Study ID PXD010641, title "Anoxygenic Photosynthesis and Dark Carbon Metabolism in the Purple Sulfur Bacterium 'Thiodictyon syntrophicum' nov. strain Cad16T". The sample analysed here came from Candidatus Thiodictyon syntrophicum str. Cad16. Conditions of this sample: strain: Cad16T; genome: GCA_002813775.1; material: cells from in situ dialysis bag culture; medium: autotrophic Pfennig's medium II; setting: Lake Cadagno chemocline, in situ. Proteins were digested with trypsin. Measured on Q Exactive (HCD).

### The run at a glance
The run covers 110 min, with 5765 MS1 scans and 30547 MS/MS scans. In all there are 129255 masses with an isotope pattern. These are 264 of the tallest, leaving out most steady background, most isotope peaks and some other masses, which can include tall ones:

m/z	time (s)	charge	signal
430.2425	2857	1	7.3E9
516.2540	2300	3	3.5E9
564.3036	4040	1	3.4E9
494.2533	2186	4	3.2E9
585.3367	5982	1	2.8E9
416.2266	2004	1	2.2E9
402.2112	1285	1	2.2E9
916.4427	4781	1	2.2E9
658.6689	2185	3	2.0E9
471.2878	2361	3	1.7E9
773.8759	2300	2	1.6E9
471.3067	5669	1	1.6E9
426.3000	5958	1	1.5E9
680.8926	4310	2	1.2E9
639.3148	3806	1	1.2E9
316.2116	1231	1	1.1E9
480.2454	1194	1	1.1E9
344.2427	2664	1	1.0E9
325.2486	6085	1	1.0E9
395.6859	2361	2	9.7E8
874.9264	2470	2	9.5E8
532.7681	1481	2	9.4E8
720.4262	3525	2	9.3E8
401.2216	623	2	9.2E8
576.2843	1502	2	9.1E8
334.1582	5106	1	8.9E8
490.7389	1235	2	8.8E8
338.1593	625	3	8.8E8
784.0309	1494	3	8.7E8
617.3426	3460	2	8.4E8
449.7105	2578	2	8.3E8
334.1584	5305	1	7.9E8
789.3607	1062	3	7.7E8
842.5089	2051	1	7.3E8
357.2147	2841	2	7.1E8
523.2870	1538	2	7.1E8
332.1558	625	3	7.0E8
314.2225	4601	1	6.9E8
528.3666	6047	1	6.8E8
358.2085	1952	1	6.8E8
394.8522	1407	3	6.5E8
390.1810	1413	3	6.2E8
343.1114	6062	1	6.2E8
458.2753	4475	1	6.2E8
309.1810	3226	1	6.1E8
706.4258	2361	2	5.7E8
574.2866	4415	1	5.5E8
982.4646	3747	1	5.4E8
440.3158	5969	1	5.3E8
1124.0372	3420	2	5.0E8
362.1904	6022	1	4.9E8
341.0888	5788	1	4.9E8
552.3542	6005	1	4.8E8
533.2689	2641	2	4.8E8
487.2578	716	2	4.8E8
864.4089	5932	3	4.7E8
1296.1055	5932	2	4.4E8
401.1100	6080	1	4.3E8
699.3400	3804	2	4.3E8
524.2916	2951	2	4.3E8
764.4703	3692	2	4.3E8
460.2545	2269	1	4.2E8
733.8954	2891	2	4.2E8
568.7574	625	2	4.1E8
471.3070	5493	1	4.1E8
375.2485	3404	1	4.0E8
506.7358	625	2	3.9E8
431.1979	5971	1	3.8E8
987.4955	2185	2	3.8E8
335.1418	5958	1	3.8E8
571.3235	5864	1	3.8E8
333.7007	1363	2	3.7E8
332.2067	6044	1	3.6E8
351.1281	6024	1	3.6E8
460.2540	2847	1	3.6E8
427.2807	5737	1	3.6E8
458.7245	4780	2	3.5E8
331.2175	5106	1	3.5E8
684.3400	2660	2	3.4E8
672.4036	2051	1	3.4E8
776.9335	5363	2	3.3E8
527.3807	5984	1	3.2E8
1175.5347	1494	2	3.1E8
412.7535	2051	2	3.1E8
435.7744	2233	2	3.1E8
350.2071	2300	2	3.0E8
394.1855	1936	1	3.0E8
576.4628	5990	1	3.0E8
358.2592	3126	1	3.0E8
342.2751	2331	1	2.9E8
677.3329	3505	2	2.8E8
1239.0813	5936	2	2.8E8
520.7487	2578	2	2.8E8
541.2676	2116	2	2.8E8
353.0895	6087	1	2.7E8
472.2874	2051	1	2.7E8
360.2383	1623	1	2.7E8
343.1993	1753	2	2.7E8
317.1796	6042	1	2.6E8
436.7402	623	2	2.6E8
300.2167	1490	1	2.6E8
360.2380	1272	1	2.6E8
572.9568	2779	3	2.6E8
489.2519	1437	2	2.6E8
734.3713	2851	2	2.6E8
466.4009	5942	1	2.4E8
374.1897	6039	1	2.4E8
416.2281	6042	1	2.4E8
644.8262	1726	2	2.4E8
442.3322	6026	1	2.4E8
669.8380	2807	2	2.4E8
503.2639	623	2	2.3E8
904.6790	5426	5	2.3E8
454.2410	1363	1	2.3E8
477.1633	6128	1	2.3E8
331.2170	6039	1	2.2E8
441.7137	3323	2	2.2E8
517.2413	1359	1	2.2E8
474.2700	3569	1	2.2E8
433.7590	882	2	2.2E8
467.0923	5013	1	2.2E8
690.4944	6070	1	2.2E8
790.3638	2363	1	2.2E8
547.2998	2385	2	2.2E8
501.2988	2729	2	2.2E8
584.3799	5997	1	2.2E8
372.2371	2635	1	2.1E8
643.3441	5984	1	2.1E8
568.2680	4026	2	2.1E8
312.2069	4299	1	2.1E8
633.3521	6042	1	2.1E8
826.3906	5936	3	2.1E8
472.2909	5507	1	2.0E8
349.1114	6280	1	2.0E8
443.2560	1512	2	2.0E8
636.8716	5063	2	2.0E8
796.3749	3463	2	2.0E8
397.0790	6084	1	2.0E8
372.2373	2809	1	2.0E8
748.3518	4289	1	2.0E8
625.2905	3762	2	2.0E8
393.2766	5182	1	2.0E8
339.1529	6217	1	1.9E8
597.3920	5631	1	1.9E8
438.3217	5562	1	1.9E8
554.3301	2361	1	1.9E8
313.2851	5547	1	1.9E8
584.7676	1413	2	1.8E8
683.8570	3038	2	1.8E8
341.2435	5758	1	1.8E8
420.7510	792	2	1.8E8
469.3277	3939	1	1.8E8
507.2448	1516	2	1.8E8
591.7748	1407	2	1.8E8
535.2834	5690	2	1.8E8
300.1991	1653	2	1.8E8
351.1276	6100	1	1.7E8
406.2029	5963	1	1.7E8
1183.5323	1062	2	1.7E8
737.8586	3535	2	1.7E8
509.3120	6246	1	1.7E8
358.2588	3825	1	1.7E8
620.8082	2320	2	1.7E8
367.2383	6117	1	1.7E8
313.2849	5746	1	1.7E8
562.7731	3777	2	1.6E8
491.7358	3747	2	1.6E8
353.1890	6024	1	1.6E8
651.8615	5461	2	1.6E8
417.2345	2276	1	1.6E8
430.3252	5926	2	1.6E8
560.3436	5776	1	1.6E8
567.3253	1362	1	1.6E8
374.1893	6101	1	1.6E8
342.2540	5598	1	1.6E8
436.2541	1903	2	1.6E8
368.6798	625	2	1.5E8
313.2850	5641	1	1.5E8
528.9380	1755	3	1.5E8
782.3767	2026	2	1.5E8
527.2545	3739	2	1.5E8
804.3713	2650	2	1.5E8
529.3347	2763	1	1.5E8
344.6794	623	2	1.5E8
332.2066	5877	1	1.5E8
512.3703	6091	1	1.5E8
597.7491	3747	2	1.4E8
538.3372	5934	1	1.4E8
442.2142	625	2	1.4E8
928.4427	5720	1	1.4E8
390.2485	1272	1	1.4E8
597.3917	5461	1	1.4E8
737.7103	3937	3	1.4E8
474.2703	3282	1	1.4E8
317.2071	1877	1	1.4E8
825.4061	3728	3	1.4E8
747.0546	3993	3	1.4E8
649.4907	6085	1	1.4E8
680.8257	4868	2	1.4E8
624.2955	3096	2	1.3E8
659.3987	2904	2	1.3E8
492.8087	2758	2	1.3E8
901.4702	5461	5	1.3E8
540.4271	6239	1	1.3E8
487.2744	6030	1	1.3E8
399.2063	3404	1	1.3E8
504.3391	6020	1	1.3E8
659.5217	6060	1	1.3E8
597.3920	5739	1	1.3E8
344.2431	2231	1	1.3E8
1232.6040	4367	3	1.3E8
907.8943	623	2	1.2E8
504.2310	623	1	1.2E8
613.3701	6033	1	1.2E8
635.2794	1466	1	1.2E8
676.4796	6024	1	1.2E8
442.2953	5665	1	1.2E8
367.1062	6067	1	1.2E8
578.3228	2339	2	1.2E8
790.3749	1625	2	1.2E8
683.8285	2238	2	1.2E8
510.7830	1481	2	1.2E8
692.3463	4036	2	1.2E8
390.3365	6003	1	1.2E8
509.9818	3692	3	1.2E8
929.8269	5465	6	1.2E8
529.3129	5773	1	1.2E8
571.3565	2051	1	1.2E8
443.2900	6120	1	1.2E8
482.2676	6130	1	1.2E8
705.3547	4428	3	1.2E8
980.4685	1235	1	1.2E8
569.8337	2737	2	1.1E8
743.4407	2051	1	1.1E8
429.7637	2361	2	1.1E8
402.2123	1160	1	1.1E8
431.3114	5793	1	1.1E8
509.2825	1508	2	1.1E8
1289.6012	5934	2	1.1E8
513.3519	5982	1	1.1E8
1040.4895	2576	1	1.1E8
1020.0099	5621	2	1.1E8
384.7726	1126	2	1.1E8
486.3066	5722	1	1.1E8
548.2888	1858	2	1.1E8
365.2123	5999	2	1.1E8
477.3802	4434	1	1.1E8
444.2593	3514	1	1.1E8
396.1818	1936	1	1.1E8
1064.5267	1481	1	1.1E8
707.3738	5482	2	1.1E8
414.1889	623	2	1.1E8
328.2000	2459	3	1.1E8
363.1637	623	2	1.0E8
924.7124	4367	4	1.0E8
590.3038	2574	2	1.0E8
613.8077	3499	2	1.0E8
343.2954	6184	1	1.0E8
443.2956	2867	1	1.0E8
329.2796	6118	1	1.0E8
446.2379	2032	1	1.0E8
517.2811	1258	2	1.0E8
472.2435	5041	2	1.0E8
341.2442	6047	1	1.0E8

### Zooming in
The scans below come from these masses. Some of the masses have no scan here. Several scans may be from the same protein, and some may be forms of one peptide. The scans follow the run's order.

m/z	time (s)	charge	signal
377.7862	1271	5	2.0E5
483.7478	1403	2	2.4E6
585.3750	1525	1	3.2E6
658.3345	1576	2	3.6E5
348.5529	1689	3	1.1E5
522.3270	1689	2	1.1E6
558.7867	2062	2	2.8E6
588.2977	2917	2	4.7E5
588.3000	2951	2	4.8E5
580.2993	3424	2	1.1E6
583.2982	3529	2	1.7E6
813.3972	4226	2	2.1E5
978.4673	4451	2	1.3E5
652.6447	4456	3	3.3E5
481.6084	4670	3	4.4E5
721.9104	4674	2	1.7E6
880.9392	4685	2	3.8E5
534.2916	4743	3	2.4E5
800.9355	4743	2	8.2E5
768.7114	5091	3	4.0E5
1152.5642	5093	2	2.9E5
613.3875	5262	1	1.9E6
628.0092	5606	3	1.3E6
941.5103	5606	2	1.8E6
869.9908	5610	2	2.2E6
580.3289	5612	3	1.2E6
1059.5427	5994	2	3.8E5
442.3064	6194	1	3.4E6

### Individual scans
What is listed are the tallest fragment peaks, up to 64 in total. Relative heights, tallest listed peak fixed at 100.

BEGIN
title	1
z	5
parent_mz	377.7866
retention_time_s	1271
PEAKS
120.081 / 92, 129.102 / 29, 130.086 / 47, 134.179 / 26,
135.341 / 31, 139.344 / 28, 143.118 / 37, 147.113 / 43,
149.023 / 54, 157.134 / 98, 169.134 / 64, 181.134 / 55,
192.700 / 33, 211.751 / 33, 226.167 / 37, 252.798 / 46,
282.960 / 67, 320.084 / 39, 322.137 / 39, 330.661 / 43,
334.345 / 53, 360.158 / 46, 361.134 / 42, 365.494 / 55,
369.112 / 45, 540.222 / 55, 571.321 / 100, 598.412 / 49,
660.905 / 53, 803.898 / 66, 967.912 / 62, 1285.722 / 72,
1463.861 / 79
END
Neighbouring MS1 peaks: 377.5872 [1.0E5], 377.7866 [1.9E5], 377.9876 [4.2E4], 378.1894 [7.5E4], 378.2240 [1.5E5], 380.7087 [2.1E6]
Likeliest peptide: unassigned

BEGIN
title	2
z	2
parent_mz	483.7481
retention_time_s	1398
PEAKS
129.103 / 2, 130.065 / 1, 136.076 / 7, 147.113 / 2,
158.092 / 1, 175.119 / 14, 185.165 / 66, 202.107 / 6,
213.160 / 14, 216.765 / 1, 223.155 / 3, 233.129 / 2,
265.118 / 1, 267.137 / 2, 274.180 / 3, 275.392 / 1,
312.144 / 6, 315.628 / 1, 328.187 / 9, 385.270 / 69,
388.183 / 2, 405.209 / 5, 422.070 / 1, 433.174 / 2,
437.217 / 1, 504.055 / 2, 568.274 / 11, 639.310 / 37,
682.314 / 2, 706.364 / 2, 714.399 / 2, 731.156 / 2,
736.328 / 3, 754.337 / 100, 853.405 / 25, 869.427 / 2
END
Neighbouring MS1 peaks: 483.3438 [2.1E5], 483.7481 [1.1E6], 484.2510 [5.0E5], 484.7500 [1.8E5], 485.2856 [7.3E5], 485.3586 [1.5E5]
Likeliest peptide: IVDAYTER
Posterior probability: 99%
Source protein: Transcription termination/antitermination protein NusA (nusA, A0A2K8U6C4, Candidatus Thiodictyon)
Annotation:
- 175.119: y1
- 405.209: y3
- 568.274: y4
- 639.310: y5
- 754.337: y6
- 853.405: y7
- 213.160: b2
- 328.187: b3
- 158.092: y1-NH3
- 388.183: y3-NH3
- 736.328: y6-H2O
- 185.165: a2
- 265.118: int YT
- 136.076: imm Y

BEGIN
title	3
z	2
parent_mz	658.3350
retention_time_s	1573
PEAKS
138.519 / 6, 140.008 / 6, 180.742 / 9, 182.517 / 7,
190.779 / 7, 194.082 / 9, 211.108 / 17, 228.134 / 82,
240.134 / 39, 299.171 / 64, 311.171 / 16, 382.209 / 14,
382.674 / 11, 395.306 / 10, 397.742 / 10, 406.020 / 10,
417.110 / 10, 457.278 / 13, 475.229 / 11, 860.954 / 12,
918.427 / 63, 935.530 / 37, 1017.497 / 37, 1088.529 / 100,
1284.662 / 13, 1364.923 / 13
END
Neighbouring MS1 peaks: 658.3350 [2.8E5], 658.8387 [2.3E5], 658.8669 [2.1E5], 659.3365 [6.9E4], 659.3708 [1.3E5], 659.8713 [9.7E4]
Likeliest peptide: VQAVSNELNGER
Posterior probability: 90%
Source protein: Transcription termination/antitermination protein NusA (nusA, A0A2K8U6C4, Candidatus Thiodictyon)
Annotation:
- 475.229: y4
- 918.427: y8
- 1017.497: y9
- 1088.529: y10
- 228.134: b2
- 299.171: b3
- 211.108: b2-NH3

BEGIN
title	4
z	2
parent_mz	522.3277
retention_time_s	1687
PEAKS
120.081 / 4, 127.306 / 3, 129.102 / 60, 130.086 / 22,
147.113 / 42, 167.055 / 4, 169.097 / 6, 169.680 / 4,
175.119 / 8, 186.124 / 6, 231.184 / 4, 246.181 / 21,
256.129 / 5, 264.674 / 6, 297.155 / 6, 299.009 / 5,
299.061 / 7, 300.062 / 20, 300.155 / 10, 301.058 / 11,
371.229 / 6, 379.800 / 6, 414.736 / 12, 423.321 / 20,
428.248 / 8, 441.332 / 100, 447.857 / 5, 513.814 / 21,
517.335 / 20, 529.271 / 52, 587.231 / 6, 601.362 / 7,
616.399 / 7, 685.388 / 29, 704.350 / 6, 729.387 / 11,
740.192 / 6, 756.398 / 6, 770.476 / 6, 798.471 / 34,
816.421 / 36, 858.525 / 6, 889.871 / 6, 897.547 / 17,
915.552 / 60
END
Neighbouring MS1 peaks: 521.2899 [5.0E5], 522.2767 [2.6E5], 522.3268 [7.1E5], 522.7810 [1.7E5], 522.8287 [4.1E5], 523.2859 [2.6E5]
Likeliest peptide: KGELVTGIVK
Posterior probability: 99%
Source protein: Transcription termination/antitermination protein NusA (nusA, A0A2K8U6C4, Candidatus Thiodictyon)
Annotation:
- 147.113: y1
- 246.181: y2
- 517.335: y5
- 616.399: y6
- 858.525: y8
- 915.552: y9
- 186.124: b2
- 428.248: b4
- 685.388: b7
- 798.471: b8
- 897.547: b9
- 129.102: y1-H2O
- 130.086: y1-NH3
- 169.097: b2-NH3
- 297.155: b3-H2O
- 770.476: a8
- 513.814: precursor-NH3^2
- 300.155: int GEL
- 371.229: int LVTG

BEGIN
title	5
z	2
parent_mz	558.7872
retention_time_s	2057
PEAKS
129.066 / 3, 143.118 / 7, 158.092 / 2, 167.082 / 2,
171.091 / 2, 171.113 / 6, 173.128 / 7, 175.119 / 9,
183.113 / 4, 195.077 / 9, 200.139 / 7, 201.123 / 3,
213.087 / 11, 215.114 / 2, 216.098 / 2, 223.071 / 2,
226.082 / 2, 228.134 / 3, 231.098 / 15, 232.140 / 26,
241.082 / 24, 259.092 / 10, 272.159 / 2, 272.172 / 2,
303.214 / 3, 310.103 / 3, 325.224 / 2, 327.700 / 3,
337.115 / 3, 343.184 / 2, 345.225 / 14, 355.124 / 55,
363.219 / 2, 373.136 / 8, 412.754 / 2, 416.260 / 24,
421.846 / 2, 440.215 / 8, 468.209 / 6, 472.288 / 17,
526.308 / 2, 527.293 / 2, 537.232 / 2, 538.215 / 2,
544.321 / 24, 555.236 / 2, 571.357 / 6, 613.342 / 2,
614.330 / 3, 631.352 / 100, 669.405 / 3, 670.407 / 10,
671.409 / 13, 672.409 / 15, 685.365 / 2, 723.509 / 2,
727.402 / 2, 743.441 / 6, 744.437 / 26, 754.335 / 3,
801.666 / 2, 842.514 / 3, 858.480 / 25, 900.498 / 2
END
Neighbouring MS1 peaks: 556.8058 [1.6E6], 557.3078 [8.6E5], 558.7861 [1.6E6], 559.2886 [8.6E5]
Likeliest peptide: EENLSQAIGR
Posterior probability: 99%
Source protein: Transcription termination/antitermination protein NusA (nusA, A0A2K8U6C4, Candidatus Thiodictyon)
Annotation:
- 175.119: y1
- 232.140: y2
- 345.225: y3
- 416.260: y4
- 544.321: y5
- 631.352: y6
- 744.437: y7
- 858.480: y8
- 259.092: b2
- 373.136: b3
- 158.092: y1-NH3
- 215.114: y2-NH3
- 527.293: y5-NH3
- 613.342: y6-H2O
- 614.330: y6-NH3
- 241.082: b2-H2O
- 355.124: b3-H2O
- 468.209: b4-H2O
- 555.236: b5-H2O
- 754.335: b7-H2O
- 231.098: a2
- 143.118: int IG-CO
- 171.113: int IG
- 173.128: int LS-CO
- 183.113: int LS-H2O
- 200.139: int NL-CO
- 201.123: int LS
- 216.098: int SQ
- 228.134: int NL

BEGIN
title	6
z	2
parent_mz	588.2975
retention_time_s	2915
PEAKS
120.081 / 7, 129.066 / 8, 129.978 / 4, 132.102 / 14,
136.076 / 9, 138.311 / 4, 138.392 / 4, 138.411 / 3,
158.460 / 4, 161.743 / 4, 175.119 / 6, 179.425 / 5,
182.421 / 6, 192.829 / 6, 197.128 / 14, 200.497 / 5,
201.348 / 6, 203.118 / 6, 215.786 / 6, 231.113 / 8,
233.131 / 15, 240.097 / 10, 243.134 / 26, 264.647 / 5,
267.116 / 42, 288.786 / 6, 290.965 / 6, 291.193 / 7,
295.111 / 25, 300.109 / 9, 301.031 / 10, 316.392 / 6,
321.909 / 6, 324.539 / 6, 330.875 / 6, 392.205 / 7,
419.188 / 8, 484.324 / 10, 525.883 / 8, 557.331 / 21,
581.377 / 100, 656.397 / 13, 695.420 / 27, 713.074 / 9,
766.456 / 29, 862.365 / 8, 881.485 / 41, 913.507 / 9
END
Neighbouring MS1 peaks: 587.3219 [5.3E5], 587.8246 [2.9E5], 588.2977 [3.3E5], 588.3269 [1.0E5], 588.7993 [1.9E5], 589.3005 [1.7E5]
Likeliest peptide: M(ox)FDANPPVLR
Posterior probability: 99%
Source protein: Uncharacterized protein (THSYN_28540, A0A2K8UG44, Candidatus Thiodictyon)
Annotation:
- 175.119: y1
- 484.324: y4
- 581.377: y5
- 291.193: y5^2
- 695.420: y6
- 766.456: y7
- 881.485: y8
- 295.111: b2
- 231.113: b2-CH4SO
- 267.116: a2
- 197.128: int PV
- 120.081: imm F

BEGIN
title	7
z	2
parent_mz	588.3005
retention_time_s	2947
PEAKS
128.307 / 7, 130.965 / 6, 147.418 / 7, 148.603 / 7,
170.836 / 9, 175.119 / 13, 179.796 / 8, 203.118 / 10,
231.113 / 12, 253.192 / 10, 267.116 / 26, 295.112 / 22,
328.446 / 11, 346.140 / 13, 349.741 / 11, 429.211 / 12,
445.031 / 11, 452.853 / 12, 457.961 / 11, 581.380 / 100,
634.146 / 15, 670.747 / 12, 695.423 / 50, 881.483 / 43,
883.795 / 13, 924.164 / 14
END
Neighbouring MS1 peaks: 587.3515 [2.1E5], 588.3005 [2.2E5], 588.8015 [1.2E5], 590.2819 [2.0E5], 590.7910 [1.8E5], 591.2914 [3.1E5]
Same precursor as scan 6. The peaks in common include that scan's b2, y1, y5, y6 and y8.
Likeliest peptide: M(ox)FDANPPVLR
Posterior probability: 90%
Source protein: Uncharacterized protein (THSYN_28540, A0A2K8UG44, Candidatus Thiodictyon)
Annotation:
- 175.119: y1
- 581.380: y5
- 695.423: y6
- 881.483: y8
- 295.112: b2
- 231.113: b2-CH4SO
- 346.140: b3-CH4SO
- 267.116: a2

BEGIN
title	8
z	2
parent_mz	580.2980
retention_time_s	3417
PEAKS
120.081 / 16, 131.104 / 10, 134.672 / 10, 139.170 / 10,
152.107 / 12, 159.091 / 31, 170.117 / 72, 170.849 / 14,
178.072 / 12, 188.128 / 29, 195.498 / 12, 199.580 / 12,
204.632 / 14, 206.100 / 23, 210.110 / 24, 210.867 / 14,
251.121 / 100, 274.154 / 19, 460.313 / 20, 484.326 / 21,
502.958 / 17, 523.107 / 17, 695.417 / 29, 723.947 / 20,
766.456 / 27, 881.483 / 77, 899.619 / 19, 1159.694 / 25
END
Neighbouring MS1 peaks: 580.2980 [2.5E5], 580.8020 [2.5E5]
Relative to scan 6, the neutral mass is about 16.00 Da lighter. Recurring here: scan 6's y4, y6, y7 and y8.
Likeliest peptide: MFDANPPVLR
Posterior probability: 90%
Source protein: Uncharacterized protein (THSYN_28540, A0A2K8UG44, Candidatus Thiodictyon)
Annotation:
- 484.326: y4
- 695.417: y6
- 766.456: y7
- 881.483: y8
- 251.121: a2
- 120.081: imm F

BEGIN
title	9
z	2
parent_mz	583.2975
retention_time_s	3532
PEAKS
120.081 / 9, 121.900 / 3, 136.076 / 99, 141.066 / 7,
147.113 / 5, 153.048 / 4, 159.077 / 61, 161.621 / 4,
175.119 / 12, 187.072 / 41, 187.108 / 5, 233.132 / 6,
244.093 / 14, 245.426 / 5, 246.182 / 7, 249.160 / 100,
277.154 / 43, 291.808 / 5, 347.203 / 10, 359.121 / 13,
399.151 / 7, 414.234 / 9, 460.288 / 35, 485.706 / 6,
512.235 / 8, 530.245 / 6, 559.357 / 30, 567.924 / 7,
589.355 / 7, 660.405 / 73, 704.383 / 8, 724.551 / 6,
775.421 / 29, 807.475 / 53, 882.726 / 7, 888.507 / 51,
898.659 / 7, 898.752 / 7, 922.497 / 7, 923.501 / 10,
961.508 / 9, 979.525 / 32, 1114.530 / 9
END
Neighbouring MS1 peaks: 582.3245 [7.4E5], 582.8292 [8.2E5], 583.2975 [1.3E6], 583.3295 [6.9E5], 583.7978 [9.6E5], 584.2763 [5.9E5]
Likeliest peptide: DAGDFTVITAR
Posterior probability: 99%
Source protein: Uncharacterized protein (THSYN_28540, A0A2K8UG44, Candidatus Thiodictyon)
Annotation:
- 175.119: y1
- 347.203: y3
- 460.288: y4
- 559.357: y5
- 660.405: y6
- 807.475: y7
- 922.497: y8
- 979.525: y9
- 187.072: b2
- 244.093: b3
- 359.121: b4
- 961.508: y9-H2O
- 159.077: a2
- 120.081: imm F

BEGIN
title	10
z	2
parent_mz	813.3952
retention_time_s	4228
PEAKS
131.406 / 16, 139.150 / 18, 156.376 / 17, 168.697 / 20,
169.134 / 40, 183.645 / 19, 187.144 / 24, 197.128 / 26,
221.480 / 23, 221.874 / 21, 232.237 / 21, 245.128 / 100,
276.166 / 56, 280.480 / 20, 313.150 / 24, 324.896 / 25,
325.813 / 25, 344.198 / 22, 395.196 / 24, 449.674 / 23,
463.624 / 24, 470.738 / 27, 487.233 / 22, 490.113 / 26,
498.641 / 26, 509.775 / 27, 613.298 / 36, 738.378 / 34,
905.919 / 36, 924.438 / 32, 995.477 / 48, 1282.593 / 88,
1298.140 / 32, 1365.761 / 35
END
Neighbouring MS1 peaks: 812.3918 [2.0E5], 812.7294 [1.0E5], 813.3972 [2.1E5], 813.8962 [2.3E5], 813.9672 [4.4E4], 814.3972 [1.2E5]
Likeliest peptide: FPVSEAAADTVFDTR
Posterior probability: 90%
Source protein: Phospho-2-dehydro-3-deoxyheptonate aldolase (THSYN_05935, A0A2K8U4S1, Candidatus Thiodictyon)
Annotation:
- 276.166: y2
- 738.378: y6
- 924.438: y8
- 995.477: y9
- 1282.593: y12
- 245.128: b2
- 344.198: b3
- 613.298: b6-H2O

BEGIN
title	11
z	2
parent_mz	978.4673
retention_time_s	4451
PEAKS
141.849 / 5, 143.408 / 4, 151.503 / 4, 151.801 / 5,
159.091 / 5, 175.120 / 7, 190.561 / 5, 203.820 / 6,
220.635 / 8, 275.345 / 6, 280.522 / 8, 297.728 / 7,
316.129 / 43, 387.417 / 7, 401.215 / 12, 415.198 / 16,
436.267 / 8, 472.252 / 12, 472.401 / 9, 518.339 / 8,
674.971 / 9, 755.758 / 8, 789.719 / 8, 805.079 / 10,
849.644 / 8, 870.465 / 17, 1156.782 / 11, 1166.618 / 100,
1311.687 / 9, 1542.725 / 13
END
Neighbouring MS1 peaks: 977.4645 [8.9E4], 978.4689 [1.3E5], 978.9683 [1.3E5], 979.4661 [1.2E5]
Likeliest peptide: WEVMEDPQAGVLEAPER
Posterior probability: 90%
Source protein: Transcription termination/antitermination protein NusA (nusA, A0A2K8U6C4, Candidatus Thiodictyon)
Annotation:
- 175.120: y1
- 401.215: y3
- 472.252: y4
- 870.465: y8
- 1166.618: y11
- 316.129: b2
- 415.198: b3
- 159.091: imm W

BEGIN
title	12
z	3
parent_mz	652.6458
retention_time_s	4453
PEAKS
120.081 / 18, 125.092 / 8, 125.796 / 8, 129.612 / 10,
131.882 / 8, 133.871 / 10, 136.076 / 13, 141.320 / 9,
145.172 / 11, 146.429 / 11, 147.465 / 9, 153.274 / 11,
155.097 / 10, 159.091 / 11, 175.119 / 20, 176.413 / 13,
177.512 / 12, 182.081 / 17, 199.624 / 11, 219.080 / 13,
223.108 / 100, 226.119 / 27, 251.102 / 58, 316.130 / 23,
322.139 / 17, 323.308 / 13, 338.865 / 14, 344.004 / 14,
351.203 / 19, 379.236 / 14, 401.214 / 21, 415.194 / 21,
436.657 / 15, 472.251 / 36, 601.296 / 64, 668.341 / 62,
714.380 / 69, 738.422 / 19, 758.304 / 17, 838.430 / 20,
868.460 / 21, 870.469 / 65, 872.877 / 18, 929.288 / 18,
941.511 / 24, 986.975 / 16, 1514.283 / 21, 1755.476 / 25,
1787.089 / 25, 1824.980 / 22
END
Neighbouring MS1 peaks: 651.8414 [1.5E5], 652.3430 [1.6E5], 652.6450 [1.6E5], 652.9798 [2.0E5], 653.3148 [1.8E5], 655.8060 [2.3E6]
The same neutral mass as scan 11, in a different charge state and at about the same time. Recurring here: that scan's b2, b3, y1, y3, y4 and y8.
Likeliest peptide: WEVMEDPQAGVLEAPER
Posterior probability: 99%
Source protein: Transcription termination/antitermination protein NusA (nusA, A0A2K8U6C4, Candidatus Thiodictyon)
Annotation:
- 175.119: y1
- 401.214: y3
- 472.251: y4
- 601.296: y5
- 714.380: y6
- 870.469: y8
- 941.511: y9
- 316.130: b2
- 415.194: b3
- 159.091: imm W

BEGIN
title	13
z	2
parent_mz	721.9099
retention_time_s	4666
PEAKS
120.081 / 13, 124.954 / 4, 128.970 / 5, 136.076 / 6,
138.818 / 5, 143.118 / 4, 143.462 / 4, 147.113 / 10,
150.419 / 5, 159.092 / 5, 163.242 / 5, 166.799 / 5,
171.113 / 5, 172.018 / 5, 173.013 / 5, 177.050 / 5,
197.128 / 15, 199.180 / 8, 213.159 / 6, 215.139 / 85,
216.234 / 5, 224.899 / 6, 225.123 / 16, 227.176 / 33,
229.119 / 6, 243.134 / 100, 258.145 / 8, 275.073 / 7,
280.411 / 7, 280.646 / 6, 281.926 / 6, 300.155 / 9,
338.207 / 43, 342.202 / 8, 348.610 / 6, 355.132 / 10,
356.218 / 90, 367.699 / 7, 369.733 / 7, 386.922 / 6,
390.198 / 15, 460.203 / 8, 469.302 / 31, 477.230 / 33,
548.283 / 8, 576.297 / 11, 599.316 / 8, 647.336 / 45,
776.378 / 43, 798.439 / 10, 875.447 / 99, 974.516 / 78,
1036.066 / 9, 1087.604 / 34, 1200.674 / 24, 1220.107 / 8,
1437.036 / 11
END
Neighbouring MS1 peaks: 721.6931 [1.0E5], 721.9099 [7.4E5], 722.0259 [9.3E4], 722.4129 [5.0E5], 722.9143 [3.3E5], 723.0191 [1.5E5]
Likeliest peptide: EILLVVEAVSNEK
Posterior probability: 99%
Source protein: Transcription termination/antitermination protein NusA (nusA, A0A2K8U6C4, Candidatus Thiodictyon)
Annotation:
- 147.113: y1
- 390.198: y3
- 477.230: y4
- 576.297: y5
- 647.336: y6
- 776.378: y7
- 875.447: y8
- 974.516: y9
- 1087.604: y10
- 1200.674: y11
- 243.134: b2
- 356.218: b3
- 469.302: b4
- 258.145: y2-H2O
- 460.203: y4-NH3
- 225.123: b2-H2O
- 338.207: b3-H2O
- 215.139: a2
- 143.118: int AV-CO
- 171.113: int AV
- 199.180: int IL-CO
- 213.159: int LV
- 227.176: int IL
- 229.119: int VE
- 300.155: int VEA

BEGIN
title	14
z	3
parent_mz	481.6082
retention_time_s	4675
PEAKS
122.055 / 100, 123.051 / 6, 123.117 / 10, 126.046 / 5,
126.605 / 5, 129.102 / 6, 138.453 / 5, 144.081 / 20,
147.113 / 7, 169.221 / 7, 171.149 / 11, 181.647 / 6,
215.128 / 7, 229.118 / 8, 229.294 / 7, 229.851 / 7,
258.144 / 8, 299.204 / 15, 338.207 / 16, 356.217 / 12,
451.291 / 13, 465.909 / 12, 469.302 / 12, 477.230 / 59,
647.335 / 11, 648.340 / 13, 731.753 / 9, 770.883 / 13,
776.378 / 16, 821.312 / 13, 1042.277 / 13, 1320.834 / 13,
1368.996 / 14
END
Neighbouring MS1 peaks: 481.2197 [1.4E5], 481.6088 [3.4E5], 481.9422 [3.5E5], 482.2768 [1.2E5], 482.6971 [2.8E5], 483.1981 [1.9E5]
Same neutral mass as scan 13, in a different charge state and at about the same time. Recurring here: that scan's b3, b4, y1, y4, y6 and y7.
Likeliest peptide: EILLVVEAVSNEK
Posterior probability: 99%
Source protein: Transcription termination/antitermination protein NusA (nusA, A0A2K8U6C4, Candidatus Thiodictyon)
Annotation:
- 147.113: y1
- 477.230: y4
- 647.335: y6
- 776.378: y7
- 356.217: b3
- 469.302: b4
- 129.102: y1-H2O
- 258.144: y2-H2O
- 338.207: b3-H2O
- 451.291: b4-H2O

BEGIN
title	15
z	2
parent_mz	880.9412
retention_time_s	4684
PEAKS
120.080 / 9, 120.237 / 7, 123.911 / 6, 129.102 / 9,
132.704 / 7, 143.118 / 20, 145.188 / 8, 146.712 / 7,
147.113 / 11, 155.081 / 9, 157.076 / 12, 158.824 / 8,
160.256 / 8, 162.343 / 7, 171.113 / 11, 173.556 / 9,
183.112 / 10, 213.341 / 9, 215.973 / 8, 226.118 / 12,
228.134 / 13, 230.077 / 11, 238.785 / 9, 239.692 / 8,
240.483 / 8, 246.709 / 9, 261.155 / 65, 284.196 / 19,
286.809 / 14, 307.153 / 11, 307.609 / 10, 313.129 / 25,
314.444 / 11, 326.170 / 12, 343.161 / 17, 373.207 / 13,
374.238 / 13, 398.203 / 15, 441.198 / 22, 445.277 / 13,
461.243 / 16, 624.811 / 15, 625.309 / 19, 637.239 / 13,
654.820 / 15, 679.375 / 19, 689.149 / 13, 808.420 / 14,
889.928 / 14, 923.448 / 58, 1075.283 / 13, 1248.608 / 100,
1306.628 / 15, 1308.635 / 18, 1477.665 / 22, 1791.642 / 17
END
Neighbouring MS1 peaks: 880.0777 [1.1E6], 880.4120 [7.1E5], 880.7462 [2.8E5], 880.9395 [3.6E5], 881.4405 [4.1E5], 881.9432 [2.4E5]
Likeliest peptide: GLINDPDLDESFAINK
Posterior probability: 99%
Source protein: Phospho-2-dehydro-3-deoxyheptonate aldolase (THSYN_05935, A0A2K8U4S1, Candidatus Thiodictyon)
Annotation:
- 147.113: y1
- 261.155: y2
- 374.238: y3
- 445.277: y4
- 679.375: y6
- 808.420: y7
- 923.448: y8
- 1248.608: y11
- 624.811: y11^2
- 1477.665: y13
- 171.113: b2
- 284.196: b3
- 129.102: y1-H2O
- 143.118: a2
- 228.134: int IN
- 230.077: int ND
- 326.170: int PDL
- 343.161: int IND
- 441.198: int DPDL
- 120.080: imm F
- 625.309: y11^2 M+1

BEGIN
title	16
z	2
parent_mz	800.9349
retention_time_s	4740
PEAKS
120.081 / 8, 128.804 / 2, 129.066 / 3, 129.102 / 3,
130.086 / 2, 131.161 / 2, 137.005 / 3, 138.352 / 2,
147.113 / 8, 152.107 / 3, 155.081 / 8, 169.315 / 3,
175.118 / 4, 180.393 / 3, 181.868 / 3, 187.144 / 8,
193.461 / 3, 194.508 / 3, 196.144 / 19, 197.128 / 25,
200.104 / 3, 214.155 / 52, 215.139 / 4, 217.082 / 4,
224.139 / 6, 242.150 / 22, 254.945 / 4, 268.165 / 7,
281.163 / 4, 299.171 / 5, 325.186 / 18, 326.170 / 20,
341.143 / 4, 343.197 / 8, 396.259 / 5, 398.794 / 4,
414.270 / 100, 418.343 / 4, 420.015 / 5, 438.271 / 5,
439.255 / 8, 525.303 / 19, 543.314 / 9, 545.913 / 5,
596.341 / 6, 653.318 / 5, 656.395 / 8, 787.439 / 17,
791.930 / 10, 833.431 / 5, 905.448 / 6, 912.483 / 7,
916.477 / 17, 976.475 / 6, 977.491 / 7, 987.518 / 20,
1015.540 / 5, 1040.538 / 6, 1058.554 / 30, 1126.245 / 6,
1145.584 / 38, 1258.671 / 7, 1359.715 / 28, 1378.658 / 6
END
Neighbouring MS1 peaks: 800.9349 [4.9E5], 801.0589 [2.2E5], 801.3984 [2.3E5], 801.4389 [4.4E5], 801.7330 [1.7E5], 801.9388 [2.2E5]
Likeliest peptide: QITLSAAEMLEPGLK
Posterior probability: 99%
Source protein: Transcription termination/antitermination protein NusA (nusA, A0A2K8U6C4, Candidatus Thiodictyon)
Annotation:
- 147.113: y1
- 414.270: y4
- 656.395: y6
- 787.439: y7
- 916.477: y8
- 987.518: y9
- 1145.584: y11
- 1258.671: y12
- 1359.715: y13
- 242.150: b2
- 343.197: b3
- 543.314: b5
- 1058.554: b10
- 129.102: y1-H2O
- 130.086: y1-NH3
- 396.259: y4-H2O
- 224.139: b2-H2O
- 325.186: b3-H2O
- 326.170: b3-NH3
- 438.271: b4-H2O
- 439.255: b4-NH3
- 525.303: b5-H2O
- 596.341: b6-H2O
- 1040.538: b10-H2O
- 214.155: a2
- 791.930: precursor-H2O^2
- 155.081: int PG
- 187.144: int IT-CO
- 197.128: int IT-H2O
- 215.139: int IT
- 268.165: int PGL

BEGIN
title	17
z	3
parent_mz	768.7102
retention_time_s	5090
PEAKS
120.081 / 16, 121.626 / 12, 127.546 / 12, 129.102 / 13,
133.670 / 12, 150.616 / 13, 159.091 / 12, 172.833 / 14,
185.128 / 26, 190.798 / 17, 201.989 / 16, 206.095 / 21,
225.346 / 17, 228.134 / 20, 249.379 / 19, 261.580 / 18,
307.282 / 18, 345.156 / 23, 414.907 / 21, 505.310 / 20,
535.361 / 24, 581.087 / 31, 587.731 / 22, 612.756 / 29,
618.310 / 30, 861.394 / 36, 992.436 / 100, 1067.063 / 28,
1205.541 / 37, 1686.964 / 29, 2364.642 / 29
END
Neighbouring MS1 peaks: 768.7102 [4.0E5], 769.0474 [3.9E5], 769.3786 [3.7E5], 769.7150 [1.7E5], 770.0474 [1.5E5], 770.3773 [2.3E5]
Likeliest peptide: LASQLTGWELNVMNEEEAAAK
Posterior probability: 90%
Source protein: Transcription termination/antitermination protein NusA (nusA, A0A2K8U6C4, Candidatus Thiodictyon)
Annotation:
- 618.310: y6
- 861.394: y8
- 992.436: y9
- 1205.541: y11
- 185.128: b2
- 129.102: y1-H2O
- 345.156: int TGW
- 159.091: imm W

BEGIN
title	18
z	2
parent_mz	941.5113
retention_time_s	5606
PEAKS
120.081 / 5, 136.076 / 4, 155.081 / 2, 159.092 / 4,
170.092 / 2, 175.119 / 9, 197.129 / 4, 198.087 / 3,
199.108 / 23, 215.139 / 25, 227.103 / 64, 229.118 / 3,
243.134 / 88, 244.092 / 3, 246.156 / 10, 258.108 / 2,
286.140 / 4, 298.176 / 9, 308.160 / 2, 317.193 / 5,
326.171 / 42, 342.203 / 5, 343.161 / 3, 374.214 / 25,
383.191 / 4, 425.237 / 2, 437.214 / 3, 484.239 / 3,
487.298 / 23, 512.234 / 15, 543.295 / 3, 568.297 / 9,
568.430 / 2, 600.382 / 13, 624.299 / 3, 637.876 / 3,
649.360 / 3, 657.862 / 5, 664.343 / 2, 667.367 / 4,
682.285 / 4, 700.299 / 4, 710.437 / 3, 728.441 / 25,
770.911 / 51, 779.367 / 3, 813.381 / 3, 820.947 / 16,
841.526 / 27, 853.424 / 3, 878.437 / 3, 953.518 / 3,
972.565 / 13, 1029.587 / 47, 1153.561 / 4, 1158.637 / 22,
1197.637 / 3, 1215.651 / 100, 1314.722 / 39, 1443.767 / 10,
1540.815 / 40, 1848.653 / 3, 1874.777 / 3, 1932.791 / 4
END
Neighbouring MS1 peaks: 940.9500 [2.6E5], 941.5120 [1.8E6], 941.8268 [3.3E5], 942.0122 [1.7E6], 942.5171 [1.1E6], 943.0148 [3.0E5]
Likeliest peptide: LEVPEVGEGMIQILGAAR
Posterior probability: 99%
Source protein: Transcription termination/antitermination protein NusA (nusA, A0A2K8U6C4, Candidatus Thiodictyon)
Annotation:
- 175.119: y1
- 246.156: y2
- 317.193: y3
- 374.214: y4
- 487.298: y5
- 600.382: y6
- 728.441: y7
- 841.526: y8
- 972.565: y9
- 1029.587: y10
- 1158.637: y11
- 1215.651: y12
- 1314.722: y13
- 657.862: y13^2
- 1443.767: y14
- 1540.815: y15
- 770.911: y15^2
- 243.134: b2
- 342.203: b3
- 568.297: b5
- 667.367: b6
- 853.424: b8
- 1197.637: y12-H2O
- 649.360: b6-H2O
- 215.139: a2
- 197.129: int VP
- 199.108: int PE-CO
- 227.103: int PE
- 229.118: int EV
- 244.092: int GEG
- 286.140: int EVG
- 308.160: int EVP-H2O
- 326.171: int EVP
- 343.161: int VGEG
- 383.191: int PEVG
- 425.237: int VPEV
- 512.234: int PEVGE

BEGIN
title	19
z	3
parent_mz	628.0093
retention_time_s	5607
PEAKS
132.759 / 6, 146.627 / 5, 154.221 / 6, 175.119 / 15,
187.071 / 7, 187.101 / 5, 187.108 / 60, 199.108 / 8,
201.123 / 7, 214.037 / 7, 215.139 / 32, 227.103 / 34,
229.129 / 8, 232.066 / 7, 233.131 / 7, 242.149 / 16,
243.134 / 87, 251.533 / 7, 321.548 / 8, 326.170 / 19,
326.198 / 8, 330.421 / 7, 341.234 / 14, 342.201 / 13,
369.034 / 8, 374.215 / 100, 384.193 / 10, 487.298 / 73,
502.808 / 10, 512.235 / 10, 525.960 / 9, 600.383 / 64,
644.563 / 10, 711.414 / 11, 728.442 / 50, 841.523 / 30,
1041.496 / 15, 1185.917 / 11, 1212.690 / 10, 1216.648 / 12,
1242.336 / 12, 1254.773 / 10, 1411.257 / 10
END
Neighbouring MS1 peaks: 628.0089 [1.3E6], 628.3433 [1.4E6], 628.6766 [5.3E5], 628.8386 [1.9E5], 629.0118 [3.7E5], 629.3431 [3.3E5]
Same neutral mass as scan 18, in a different charge state and at about the same time. Shared peaks include scan 18's b2, b3, y1, y4, y5, y6, y7 and y8.
Likeliest peptide: LEVPEVGEGMIQILGAAR
Posterior probability: 90%
Source protein: Transcription termination/antitermination protein NusA (nusA, A0A2K8U6C4, Candidatus Thiodictyon)
Annotation:
- 175.119: y1
- 374.215: y4
- 487.298: y5
- 600.383: y6
- 728.442: y7
- 841.523: y8
- 243.134: b2
- 342.201: b3
- 1041.496: b10
- 229.129: y2-NH3
- 711.414: y7-NH3
- 215.139: a2
- 187.071: int GE
- 199.108: int PE-CO
- 227.103: int PE
- 242.149: int IQ
- 326.170: int EVP
- 512.235: int PEVGE

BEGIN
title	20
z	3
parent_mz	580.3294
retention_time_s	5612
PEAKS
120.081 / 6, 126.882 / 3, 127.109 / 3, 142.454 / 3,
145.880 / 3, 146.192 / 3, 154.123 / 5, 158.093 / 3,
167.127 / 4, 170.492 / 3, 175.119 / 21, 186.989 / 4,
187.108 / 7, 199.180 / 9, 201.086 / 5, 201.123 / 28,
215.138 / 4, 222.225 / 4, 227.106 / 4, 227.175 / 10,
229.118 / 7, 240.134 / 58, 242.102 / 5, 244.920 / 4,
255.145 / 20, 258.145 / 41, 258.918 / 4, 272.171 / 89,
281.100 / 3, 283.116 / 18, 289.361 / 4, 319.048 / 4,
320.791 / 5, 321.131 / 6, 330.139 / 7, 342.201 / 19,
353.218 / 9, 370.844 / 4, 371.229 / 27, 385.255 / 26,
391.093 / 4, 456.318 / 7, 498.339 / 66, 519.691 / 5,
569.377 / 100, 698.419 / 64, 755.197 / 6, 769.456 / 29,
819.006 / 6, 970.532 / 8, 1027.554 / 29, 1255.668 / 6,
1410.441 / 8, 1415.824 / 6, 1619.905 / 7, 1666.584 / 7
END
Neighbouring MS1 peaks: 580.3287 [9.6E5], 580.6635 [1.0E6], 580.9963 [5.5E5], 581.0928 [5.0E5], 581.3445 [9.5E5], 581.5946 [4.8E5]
Likeliest peptide: GSILLDLGSNAEALIPR
Posterior probability: 99%
Source protein: Transcription termination/antitermination protein NusA (nusA, A0A2K8U6C4, Candidatus Thiodictyon)
Annotation:
- 175.119: y1
- 272.171: y2
- 385.255: y3
- 498.339: y4
- 569.377: y5
- 698.419: y6
- 1027.554: y10
- 1255.668: y12
- 258.145: b3
- 371.229: b4
- 158.093: y1-NH3
- 255.145: y2-NH3
- 240.134: b3-H2O
- 353.218: b4-H2O
- 199.180: int IL-CO
- 201.086: int AE
- 201.123: int SI
- 227.175: int IL
- 229.118: int LD
- 330.139: int GSNA
- 342.201: int LLD

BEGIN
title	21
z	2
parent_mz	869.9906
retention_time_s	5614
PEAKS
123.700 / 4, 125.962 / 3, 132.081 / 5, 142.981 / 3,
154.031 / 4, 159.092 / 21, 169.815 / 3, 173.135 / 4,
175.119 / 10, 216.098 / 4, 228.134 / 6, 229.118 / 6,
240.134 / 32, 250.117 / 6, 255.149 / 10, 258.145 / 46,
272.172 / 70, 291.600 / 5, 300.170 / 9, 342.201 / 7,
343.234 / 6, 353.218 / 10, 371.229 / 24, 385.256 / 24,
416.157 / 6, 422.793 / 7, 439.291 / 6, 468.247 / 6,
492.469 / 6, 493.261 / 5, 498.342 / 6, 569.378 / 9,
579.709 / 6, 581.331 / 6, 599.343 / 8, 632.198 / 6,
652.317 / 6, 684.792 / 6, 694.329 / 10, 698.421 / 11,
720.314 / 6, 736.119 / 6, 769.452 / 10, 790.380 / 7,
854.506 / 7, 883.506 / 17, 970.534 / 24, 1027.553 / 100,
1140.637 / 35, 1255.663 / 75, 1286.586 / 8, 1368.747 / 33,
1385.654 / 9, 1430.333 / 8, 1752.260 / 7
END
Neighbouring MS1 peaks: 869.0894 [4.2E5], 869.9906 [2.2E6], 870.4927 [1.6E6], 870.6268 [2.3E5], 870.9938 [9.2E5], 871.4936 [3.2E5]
The same neutral mass as scan 20, at another charge and at about the same time. Shared peaks include scan 20's y1, y2, y3, y4, y5, y6, y10 and y12.
Likeliest peptide: GSILLDLGSNAEALIPR
Posterior probability: 99%
Source protein: Transcription termination/antitermination protein NusA (nusA, A0A2K8U6C4, Candidatus Thiodictyon)
Annotation:
- 175.119: y1
- 272.172: y2
- 385.256: y3
- 498.342: y4
- 569.378: y5
- 698.421: y6
- 883.506: y8
- 1027.553: y10
- 1140.637: y11
- 1255.663: y12
- 1368.747: y13
- 258.145: b3
- 371.229: b4
- 599.343: b6
- 769.452: b8
- 255.149: y2-NH3
- 240.134: b3-H2O
- 353.218: b4-H2O
- 581.331: b6-H2O
- 343.234: a4
- 229.118: int LD
- 342.201: int LLD

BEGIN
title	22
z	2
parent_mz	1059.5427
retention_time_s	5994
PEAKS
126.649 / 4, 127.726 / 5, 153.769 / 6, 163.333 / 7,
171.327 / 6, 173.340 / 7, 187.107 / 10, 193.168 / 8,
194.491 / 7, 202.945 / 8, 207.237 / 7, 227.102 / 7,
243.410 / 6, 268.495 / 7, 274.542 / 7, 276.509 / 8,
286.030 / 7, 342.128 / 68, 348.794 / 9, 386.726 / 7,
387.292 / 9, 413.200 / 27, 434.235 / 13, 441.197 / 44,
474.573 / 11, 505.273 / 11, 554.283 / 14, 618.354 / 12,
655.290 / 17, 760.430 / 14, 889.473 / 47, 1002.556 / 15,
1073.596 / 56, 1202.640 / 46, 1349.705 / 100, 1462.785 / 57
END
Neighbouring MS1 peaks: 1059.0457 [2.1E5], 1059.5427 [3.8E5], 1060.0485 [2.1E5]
Likeliest peptide: DVPEDVIFEAIEAALASATR picked at isotope +1
Posterior probability: 99%
Source protein: Transcription termination/antitermination protein NusA (nusA, A0A2K8U6C4, Candidatus Thiodictyon)
Annotation:
- 434.235: y4
- 505.273: y5
- 618.354: y6
- 760.430: y8
- 889.473: y9
- 1002.556: y10
- 1073.596: y11
- 1202.640: y12
- 1349.705: y13
- 1462.785: y14
- 441.197: b4
- 655.290: b6
- 187.107: a2
- 413.200: a4
- 227.102: int PE
- 342.128: int PED
- 554.283: int PEDVI

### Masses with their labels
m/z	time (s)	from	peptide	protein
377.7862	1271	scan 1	not assigned	-
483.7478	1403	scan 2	IVDAYTER	nusA
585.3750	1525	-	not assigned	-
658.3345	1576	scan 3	VQAVSNELNGER	nusA
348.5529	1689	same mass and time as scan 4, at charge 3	KGELVTGIVK	nusA
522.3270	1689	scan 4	KGELVTGIVK	nusA
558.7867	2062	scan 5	EENLSQAIGR	nusA
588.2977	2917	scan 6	M(ox)FDANPPVLR	Uncharacterized protein (A0A2K8UG44)
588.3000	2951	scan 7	M(ox)FDANPPVLR	Uncharacterized protein (A0A2K8UG44)
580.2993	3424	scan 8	MFDANPPVLR	Uncharacterized protein (A0A2K8UG44)
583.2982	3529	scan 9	DAGDFTVITAR	Uncharacterized protein (A0A2K8UG44)
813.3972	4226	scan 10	FPVSEAAADTVFDTR	Phospho-2-dehydro-3-deoxyheptonate aldolase (A0A2K8U4S1)
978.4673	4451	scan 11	WEVMEDPQAGVLEAPER	nusA
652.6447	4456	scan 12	WEVMEDPQAGVLEAPER	nusA
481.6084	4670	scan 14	EILLVVEAVSNEK	nusA
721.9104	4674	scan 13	EILLVVEAVSNEK	nusA
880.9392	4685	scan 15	GLINDPDLDESFAINK	Phospho-2-dehydro-3-deoxyheptonate aldolase (A0A2K8U4S1)
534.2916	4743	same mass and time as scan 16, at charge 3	QITLSAAEMLEPGLK	nusA
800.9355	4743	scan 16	QITLSAAEMLEPGLK	nusA
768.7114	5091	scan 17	LASQLTGWELNVMNEEEAAAK	nusA
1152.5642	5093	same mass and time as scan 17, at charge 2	LASQLTGWELNVMNEEEAAAK	nusA
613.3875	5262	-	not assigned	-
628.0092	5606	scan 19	LEVPEVGEGMIQILGAAR	nusA
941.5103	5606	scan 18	LEVPEVGEGMIQILGAAR	nusA
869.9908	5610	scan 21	GSILLDLGSNAEALIPR	nusA
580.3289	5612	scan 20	GSILLDLGSNAEALIPR	nusA
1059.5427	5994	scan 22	DVPEDVIFEAIEAALASATR picked at isotope +1	nusA
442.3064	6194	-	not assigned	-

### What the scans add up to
- Scans 2, 3, 4, 5, 11, 12, 13, 14, 16, 17, 18, 19, 20, 21 and 22: 11 peptides of Transcription termination/antitermination protein NusA (nusA, A0A2K8U6C4, Candidatus Thiodictyon). These scans cover residues 4-36, 62-93, 131-148, 153-169, 216-233, 264-275, 316-325 and 332-352 of its 502 residues.
- Scans 6, 7, 8 and 9: 2 peptides of Uncharacterized protein (THSYN_28540, A0A2K8UG44, Candidatus Thiodictyon). These scans cover residues 3-12 and 25-35 of its 59 residues.
- Scans 10 and 15: 2 peptides of Phospho-2-dehydro-3-deoxyheptonate aldolase (THSYN_05935, A0A2K8U4S1, Candidatus Thiodictyon). These scans cover residues 26-40 and 106-121 of its 350 residues.